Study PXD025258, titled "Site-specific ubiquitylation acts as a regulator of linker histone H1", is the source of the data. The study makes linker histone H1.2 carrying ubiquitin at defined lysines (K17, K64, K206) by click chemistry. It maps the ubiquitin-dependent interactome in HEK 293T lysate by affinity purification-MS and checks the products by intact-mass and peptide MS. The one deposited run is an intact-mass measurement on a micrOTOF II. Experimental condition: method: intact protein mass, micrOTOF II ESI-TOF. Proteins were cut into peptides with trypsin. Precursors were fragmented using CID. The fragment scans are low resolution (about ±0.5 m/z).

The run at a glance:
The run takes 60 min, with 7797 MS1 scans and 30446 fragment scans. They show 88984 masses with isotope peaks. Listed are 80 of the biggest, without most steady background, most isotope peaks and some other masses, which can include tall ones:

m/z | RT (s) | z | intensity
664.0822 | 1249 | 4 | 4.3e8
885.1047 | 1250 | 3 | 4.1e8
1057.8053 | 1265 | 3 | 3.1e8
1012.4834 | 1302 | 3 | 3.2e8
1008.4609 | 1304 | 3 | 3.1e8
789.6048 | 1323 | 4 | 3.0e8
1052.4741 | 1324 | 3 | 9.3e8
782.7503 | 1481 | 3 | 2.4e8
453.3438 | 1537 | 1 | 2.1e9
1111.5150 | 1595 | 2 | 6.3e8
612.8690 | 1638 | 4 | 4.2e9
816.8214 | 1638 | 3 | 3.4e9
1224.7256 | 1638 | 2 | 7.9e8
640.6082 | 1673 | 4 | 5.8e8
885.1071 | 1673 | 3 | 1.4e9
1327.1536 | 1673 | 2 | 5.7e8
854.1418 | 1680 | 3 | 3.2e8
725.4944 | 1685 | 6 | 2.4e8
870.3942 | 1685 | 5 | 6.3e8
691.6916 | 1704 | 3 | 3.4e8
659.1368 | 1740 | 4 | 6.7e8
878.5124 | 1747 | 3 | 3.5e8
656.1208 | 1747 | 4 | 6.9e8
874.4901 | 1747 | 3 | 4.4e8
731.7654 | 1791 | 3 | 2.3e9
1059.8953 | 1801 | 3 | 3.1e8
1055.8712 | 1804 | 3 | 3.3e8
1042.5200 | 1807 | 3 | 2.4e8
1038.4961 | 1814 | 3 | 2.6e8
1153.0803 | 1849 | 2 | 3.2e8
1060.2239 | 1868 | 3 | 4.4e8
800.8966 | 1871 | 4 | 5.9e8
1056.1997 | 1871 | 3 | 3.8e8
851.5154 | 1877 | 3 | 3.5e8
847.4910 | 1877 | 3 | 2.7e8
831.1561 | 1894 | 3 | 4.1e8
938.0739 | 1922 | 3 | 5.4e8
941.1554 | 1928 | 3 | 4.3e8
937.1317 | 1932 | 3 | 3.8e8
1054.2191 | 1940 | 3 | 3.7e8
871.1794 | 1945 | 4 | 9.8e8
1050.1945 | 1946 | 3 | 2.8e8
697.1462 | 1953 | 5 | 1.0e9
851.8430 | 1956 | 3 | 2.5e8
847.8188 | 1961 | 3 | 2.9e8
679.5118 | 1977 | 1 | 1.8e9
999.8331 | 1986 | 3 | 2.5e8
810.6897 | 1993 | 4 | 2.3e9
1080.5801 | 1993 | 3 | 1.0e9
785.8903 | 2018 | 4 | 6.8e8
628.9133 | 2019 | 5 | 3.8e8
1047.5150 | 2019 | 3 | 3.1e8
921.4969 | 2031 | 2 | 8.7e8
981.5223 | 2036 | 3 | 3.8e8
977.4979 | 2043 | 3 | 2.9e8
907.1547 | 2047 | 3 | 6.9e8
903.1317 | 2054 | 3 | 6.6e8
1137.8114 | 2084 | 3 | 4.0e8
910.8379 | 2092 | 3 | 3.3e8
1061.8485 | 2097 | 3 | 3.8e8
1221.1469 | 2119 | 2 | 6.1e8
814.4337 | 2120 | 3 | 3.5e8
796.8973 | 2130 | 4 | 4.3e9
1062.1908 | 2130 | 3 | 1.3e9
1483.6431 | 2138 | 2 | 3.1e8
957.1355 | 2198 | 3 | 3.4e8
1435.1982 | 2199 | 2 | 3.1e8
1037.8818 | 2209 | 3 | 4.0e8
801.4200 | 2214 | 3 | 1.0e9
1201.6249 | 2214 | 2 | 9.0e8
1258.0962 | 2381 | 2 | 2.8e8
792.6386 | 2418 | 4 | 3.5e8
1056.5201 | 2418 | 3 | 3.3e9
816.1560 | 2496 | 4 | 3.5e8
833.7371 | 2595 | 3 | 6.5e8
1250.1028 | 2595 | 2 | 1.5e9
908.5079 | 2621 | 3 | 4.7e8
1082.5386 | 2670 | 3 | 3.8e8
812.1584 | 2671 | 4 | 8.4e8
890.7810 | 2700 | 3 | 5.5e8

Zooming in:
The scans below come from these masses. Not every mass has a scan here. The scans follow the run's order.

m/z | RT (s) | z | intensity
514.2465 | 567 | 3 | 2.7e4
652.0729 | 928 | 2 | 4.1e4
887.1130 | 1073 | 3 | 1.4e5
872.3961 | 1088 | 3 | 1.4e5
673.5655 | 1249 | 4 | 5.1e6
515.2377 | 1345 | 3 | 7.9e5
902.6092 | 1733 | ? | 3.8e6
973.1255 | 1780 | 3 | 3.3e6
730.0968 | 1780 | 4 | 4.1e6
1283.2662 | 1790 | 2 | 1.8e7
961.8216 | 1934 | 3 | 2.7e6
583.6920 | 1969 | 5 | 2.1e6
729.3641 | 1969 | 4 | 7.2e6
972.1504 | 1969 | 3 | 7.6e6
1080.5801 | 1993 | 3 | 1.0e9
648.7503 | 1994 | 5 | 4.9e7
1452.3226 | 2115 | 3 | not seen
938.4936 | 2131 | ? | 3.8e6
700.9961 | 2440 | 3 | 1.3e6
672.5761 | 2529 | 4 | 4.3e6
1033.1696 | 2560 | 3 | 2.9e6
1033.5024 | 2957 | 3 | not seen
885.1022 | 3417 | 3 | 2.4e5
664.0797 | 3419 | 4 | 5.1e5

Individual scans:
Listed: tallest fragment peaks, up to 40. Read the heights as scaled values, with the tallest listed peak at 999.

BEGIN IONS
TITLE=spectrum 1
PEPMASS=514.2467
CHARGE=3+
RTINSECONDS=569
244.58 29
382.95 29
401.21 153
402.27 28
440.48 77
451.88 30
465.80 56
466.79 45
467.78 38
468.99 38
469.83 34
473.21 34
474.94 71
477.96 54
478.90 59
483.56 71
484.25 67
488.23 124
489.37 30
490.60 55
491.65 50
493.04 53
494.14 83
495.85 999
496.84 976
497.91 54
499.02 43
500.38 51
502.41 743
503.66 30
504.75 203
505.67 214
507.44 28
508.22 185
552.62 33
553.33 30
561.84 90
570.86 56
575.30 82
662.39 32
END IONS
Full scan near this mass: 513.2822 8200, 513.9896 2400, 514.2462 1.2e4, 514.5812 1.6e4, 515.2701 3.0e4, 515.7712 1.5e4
Identified fragments:
ion	m/z
y3	401.21
y4	488.23
y5	575.30
y6	662.39
b11-H2O(2+)	561.84
precursor-H2O(3+)	508.22
y3 M+1	402.27
y4 M+1	489.37
Top candidate: TPLHVSEDSSSPER (confidence 0.75)

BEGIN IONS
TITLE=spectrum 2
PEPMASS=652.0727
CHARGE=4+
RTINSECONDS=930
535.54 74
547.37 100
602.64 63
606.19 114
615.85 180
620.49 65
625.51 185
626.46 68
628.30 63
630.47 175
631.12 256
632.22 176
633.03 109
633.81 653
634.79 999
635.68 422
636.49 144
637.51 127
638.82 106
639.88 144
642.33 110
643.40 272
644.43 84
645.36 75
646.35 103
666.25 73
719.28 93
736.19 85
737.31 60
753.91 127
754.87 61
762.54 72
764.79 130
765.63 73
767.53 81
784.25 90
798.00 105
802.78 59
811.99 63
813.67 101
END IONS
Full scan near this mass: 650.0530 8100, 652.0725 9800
Identified fragments: -
Top candidate: unknown

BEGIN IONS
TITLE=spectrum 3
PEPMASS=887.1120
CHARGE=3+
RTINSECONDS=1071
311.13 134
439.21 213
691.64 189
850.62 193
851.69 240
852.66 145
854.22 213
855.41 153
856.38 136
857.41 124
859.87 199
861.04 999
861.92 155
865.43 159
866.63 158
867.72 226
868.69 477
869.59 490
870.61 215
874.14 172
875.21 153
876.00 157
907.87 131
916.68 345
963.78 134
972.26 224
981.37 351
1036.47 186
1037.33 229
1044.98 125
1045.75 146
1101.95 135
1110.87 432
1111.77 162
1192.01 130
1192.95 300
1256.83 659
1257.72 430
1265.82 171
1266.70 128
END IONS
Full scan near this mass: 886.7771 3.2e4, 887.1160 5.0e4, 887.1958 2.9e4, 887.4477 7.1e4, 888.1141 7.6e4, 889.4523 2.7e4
Identified fragments:
ion	m/z
y8	868.69
y10	1110.87
y8-H2O	850.62
y8-NH3	851.69
y9-H2O	963.78
y8-NH3 M+1	852.66
y10 M+1	1111.77
Top candidate: RSGPGDEFYLQAVQELVDSALAHR at M+1 (confidence 0.25)

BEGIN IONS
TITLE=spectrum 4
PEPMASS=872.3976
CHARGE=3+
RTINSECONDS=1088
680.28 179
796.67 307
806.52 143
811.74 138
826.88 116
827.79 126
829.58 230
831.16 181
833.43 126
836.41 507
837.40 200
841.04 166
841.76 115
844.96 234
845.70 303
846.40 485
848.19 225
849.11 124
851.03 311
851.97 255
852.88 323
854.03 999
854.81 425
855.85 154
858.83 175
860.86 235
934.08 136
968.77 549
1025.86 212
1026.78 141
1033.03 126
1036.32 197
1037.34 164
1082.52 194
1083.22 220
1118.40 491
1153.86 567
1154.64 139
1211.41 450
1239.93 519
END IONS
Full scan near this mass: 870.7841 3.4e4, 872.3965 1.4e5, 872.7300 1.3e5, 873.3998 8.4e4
Identified fragments:
ion	m/z
y14(2+)	796.67
y15(2+)	854.03
y18(2+)	968.77
y19(2+)	1025.86
y20(2+)	1082.52
y21(2+)	1118.40
y22(2+)	1153.86
y23(2+)	1211.41
y24(2+)	1239.93
y24(3+)	826.88
b7	680.28
Top candidate: HGDAALDAASDSVRPLTTNGC(cam)DESR (confidence 0.90)

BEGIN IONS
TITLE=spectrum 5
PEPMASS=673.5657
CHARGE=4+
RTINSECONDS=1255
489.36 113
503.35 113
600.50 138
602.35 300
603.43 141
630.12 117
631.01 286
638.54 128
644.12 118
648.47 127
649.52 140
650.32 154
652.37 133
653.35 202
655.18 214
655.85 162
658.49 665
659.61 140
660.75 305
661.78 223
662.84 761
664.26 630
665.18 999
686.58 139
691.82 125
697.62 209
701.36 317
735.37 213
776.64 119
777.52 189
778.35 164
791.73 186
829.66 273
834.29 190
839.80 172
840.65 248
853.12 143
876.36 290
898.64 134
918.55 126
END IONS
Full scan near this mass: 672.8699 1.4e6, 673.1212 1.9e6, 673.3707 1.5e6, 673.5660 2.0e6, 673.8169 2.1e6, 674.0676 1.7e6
Identified fragments:
ion	m/z
y4	489.36
y5	602.35
y6	701.36
y14(2+)	776.64
b12(2+)	691.82
b18(3+)	664.26
b13(2+) or b20(3+)	735.37
y5 M+1	603.43
Top candidate: HSQVFSTAEDNQSAVTIHVLQGER + a calcium ion in place of two protons (+37.947 Da) (site open) (confidence 0.40)

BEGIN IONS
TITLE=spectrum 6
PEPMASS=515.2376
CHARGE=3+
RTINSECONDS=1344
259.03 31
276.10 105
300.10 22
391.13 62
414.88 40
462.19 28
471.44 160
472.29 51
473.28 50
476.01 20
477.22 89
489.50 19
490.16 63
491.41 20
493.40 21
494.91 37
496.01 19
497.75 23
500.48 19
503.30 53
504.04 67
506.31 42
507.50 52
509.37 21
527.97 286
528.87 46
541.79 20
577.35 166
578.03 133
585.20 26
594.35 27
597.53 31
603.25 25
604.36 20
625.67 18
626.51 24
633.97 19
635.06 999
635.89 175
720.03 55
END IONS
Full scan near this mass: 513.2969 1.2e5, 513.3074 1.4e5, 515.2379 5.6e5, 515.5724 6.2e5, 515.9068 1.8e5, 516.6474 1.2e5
Identified fragments:
ion	m/z
y6(2+)	414.88
y9(2+)	577.35
y10(2+)	635.06
y11(3+)	477.22
b2	276.10
b3	391.13
b4	490.16
b5	603.25
y7(2+) or b8-H2O(2+)	471.44
y8(2+) or b9-H2O(2+)	527.97
Top candidate: DC(cam)DVIINELC(cam)HR (confidence 0.99)

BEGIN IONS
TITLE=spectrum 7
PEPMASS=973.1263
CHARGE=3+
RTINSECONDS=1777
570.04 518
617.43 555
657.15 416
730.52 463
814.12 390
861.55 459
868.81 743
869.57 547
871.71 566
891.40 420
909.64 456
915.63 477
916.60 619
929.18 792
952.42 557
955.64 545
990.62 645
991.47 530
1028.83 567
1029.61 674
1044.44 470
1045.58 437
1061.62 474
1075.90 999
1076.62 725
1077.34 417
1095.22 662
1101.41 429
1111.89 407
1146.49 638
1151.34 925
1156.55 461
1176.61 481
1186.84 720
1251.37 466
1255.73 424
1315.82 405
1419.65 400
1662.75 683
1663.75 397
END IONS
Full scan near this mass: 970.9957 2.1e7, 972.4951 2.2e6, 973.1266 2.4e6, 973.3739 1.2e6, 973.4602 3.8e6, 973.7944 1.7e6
Identified fragments:
ion	m/z
y5	617.43
y6	730.52
y7	861.55
y8	990.62
y9	1061.62
y10	1176.61
y12	1419.65
y15	1662.75
b10	1156.55
b11	1255.73
b12(2+)	657.15
b15(2+)	814.12
b16(2+)	871.71
b17(2+)	929.18
b21(2+)	1151.34
b22(2+)	1186.84
b23(2+)	1251.37
b24(2+)	1315.82
y15 M+1	1663.75
Top candidate: ALDREHFTSVVGADQDDAEMLAEELR (confidence 0.99)

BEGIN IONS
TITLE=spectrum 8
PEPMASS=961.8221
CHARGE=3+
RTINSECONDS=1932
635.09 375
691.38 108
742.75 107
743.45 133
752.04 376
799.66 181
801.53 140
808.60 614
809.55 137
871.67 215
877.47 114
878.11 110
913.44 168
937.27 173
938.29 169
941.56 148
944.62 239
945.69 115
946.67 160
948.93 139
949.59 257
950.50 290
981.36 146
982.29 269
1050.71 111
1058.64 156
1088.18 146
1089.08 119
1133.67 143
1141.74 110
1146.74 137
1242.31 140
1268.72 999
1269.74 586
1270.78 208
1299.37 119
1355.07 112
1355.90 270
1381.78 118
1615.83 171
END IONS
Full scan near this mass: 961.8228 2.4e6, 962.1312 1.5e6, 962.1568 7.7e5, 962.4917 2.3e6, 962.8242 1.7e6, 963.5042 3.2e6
Identified fragments:
ion	m/z
y7	801.53
y9	1058.64
y11	1268.72
y11(2+)	635.09
y12	1381.78
y12(2+)	691.38
y17(2+)	948.93
b13(2+)	752.04
b14	1615.83
b14(2+)	808.60
b22(2+)	1242.31
b14-H2O(2+)	799.66
b16(2+) or y8-NH3	913.44
y11 M+1	1269.74
Top candidate: RNDLEISC(cam)DSQIALPIQEGEDVLIR (confidence 0.90)

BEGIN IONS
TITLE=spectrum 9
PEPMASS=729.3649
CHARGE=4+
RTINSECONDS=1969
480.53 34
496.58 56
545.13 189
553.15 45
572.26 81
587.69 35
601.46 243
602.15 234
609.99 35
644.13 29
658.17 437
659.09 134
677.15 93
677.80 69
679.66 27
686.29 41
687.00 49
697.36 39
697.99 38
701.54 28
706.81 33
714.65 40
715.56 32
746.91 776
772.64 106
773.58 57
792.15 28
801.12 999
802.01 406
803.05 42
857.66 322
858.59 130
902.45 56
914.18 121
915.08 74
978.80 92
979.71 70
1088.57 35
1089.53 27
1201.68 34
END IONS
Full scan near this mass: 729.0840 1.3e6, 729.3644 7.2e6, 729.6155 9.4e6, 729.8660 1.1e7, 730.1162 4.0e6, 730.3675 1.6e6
Identified fragments:
ion	m/z
y12(2+)	772.64
y13(2+)	801.12
y14(2+)	857.66
y14(3+)	572.26
y15(2+)	914.18
b9	1088.57
b9(2+)	545.13
b10	1201.68
b10(2+)	601.46
b11(2+)	658.17
b12(2+)	686.29
y5-NH3	697.36
y16(2+) or b17-H2O(2+)	978.80
b9 M+1	1089.53
Top candidate: LPHLHFDVELLGDC(cam)DVIINELC(cam)HR (confidence 0.90)

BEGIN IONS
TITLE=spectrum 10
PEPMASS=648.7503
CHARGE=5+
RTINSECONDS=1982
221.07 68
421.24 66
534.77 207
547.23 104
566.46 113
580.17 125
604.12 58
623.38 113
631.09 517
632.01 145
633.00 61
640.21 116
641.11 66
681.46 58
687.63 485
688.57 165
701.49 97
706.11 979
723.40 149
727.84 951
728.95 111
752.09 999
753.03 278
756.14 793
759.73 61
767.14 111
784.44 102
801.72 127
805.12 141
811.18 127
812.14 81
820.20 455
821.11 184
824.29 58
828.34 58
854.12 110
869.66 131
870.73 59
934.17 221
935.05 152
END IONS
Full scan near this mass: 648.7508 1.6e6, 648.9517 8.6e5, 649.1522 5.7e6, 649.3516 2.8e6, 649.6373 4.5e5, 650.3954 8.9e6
Identified fragments:
ion	m/z
y10(2+)	566.46
y11(2+)	631.09
y13(2+)	752.09
y14(2+)	801.72
y14(3+)	534.77
y21(3+)	767.14
y22(3+)	805.12
y23(3+)	854.12
b2	221.07
b4	421.24
b6	681.46
b7	828.34
b13(2+)	756.14
b14(2+)	784.44
b15(2+)	820.20
b16(2+)	869.66
b17(2+)	934.17
y6 or y12(2+)	687.63
Top candidate: GYLSPYFINKPETGAVELESPFILLADKK (confidence 0.99)

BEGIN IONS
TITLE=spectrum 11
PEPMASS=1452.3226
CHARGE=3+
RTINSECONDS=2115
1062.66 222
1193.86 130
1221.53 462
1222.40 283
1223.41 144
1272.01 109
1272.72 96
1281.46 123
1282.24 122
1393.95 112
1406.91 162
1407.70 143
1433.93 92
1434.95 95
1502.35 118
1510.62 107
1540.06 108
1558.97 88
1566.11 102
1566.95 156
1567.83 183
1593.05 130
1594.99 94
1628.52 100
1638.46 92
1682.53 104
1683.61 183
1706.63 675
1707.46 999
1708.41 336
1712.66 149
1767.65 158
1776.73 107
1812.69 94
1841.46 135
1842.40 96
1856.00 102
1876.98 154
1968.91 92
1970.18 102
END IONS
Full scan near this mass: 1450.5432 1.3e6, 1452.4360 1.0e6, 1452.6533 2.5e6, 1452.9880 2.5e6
Identified fragments:
ion	m/z
y22(2+)	1272.72
y29(2+)	1712.66
y30(2+)	1776.73
y32(2+)	1876.98
b21(2+)	1221.53
b26(2+)	1510.62
b29(2+)	1682.53
y27(2+) or b27(2+)	1566.95
Top candidate: VSIDTSSLQYENDDLMRPDFNNDDYAIAC(cam)C(cam)VSPM(ox)VVGK (confidence 0.85)

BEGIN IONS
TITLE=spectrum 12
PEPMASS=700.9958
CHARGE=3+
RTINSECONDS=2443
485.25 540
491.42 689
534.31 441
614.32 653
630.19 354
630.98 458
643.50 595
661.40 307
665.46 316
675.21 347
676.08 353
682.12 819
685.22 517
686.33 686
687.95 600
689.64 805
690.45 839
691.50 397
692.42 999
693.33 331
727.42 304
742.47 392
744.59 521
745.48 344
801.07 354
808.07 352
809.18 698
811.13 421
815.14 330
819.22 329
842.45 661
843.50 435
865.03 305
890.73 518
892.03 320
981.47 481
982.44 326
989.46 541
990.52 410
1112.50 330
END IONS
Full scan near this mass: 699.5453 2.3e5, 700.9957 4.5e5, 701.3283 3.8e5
Identified fragments:
ion	m/z
y3	485.25
y4	614.32
y5	727.42
y6	842.45
y7	989.46
y13(2+)	815.14
b9	981.47
b9(2+)	491.42
b10	1112.50
b12(2+)	687.95
b13(2+)	744.59
b14(2+)	809.18
b15(2+)	890.73
y6 M+1	843.50
b9 M+1	982.44
y7 M+1	990.52
Top candidate: FPDLPDPQAMFDIEYFR (confidence 0.99)

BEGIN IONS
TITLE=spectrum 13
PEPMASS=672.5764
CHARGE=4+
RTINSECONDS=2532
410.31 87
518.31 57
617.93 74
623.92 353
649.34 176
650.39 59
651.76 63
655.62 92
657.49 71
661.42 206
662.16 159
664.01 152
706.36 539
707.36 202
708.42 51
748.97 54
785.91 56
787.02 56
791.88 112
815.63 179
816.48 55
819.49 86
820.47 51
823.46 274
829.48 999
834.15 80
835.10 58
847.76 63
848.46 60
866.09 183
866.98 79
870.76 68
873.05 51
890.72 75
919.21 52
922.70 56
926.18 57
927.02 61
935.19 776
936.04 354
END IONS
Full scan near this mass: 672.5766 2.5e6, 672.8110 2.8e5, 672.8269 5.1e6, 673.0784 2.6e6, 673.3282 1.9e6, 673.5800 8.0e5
Identified fragments:
ion	m/z
y4	518.31
y5	649.34
y6	706.36
y7	819.49
y7(2+)	410.31
y15(2+)	815.63
y16(2+)	866.09
y17(2+)	922.70
b18(2+)	935.19
y5 M+1	650.39
y6 M+1	707.36
y7 M+1	820.47
Top candidate: AMLQDIATLTGGTVISEEIGMELEK with a calcium ion in place of two protons (+37.947 Da); the site is not settled (confidence 0.40)

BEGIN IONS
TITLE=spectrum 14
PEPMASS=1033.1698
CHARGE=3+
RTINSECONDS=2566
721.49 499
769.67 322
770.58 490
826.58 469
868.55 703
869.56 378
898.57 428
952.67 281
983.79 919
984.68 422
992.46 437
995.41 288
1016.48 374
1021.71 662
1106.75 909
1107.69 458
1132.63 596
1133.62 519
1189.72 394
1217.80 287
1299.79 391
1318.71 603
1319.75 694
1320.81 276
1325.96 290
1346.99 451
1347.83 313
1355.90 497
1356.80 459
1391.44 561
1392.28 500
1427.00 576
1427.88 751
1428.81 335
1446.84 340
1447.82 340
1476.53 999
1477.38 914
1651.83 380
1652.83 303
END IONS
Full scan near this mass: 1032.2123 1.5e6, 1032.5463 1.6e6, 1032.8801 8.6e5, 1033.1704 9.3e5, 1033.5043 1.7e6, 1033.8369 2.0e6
Identified fragments:
ion	m/z
y7	721.49
y8	868.55
y10	1132.63
y11	1318.71
y12	1446.84
b16	1651.83
b16(2+)	826.58
b18(2+)	983.79
b22(2+)	1217.80
b24(2+)	1355.90
b25(2+)	1391.44
b26(2+)	1427.00
b27(2+)	1476.53
b20-H2O(2+)	1106.75
y8 M+1	869.56
y10 M+1	1133.62
y12 M+1	1447.82
b16 M+1	1652.83
Top candidate: YGYDISGPATNAQEAIQWTYFGYLAAVK (confidence 0.60)

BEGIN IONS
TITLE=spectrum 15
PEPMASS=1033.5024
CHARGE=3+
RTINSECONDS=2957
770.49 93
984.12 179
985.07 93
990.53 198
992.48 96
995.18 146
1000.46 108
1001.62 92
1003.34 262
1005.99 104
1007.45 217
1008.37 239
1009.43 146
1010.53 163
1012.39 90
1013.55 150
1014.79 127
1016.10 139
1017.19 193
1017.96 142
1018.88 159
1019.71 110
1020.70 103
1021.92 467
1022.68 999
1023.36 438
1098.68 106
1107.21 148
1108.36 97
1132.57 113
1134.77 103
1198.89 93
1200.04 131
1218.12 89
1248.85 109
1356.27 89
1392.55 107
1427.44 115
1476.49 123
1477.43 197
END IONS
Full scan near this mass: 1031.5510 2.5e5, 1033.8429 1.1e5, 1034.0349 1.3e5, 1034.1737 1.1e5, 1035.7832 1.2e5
Identified fragments:
ion	m/z
y10	1132.57
y22(2+)	1200.04
b27(2+)	1476.49
y9-H2O	1013.55
b10-H2O	1007.45
Top candidate: YGYDISGPATNAQEAIQWTYFGYLAAVK at M+1 (confidence 0.35) or YGYDISGPATN(deam)AQEAIQWTYFGYLAAVK (confidence 0.10) or YGYDISGPATNAQ(deam)EAIQWTYFGYLAAVK (confidence 0.05)

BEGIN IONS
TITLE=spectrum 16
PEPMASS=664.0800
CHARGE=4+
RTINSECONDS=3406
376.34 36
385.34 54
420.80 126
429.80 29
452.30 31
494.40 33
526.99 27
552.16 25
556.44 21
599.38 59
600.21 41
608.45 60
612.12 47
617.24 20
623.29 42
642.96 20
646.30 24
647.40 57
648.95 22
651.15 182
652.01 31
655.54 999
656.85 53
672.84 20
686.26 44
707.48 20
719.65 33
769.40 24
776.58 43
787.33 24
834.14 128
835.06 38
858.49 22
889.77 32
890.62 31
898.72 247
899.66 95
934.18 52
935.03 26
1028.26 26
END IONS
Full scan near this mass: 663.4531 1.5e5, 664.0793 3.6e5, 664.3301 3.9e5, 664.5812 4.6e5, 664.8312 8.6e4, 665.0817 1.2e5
Identified fragments:
ion	m/z
y12(2+)	655.54
y13(2+)	719.65
y14(2+)	776.58
y15(2+)	834.14
y16(2+)	898.72
y17(2+)	934.18
y19(2+)	1028.26
b4	452.30
b5	599.38
b6	686.26
b7	787.33
b8	858.49
b12(2+)	672.84
b7-H2O	769.40
b8-H2O(2+)	420.80
y18-H2O(3+) or y18-NH3(3+)	651.15
Top candidate: HSQVFSTAEDNQSAVTIHVLQGER (confidence 0.99)

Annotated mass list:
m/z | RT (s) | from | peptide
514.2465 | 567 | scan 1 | TPLHVSEDSSSPER (uncertain)
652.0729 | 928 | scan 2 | not assigned
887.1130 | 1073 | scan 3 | RSGPGDEFYLQAVQELVDSALAHR at M+1 (only a guess)
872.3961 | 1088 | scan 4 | HGDAALDAASDSVRPLTTNGC(cam)DESR
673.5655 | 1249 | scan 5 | HSQVFSTAEDNQSAVTIHVLQGER + a calcium ion in place of two protons (+37.947 Da) (site open) (only a guess)
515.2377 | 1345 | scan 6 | DC(cam)DVIINELC(cam)HR
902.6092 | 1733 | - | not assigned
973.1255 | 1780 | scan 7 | ALDREHFTSVVGADQDDAEMLAEELR
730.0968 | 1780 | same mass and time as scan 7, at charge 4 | ALDREHFTSVVGADQDDAEMLAEELR
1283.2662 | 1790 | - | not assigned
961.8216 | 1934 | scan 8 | RNDLEISC(cam)DSQIALPIQEGEDVLIR
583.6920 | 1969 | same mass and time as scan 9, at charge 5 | LPHLHFDVELLGDC(cam)DVIINELC(cam)HR
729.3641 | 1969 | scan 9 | LPHLHFDVELLGDC(cam)DVIINELC(cam)HR
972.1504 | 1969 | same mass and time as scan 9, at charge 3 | LPHLHFDVELLGDC(cam)DVIINELC(cam)HR
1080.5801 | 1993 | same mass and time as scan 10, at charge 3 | GYLSPYFINKPETGAVELESPFILLADKK
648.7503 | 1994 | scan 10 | GYLSPYFINKPETGAVELESPFILLADKK
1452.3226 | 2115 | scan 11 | VSIDTSSLQYENDDLMRPDFNNDDYAIAC(cam)C(cam)VSPM(ox)VVGK
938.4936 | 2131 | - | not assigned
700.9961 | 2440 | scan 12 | FPDLPDPQAMFDIEYFR
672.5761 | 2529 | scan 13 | AMLQDIATLTGGTVISEEIGMELEK with a calcium ion in place of two protons (+37.947 Da) (unlocalised) (only a guess)
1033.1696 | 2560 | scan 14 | YGYDISGPATNAQEAIQWTYFGYLAAVK (uncertain)
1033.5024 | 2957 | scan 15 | YGYDISGPATNAQEAIQWTYFGYLAAVK at M+1 (only a guess)
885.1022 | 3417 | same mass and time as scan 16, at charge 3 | HSQVFSTAEDNQSAVTIHVLQGER
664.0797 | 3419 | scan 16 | HSQVFSTAEDNQSAVTIHVLQGER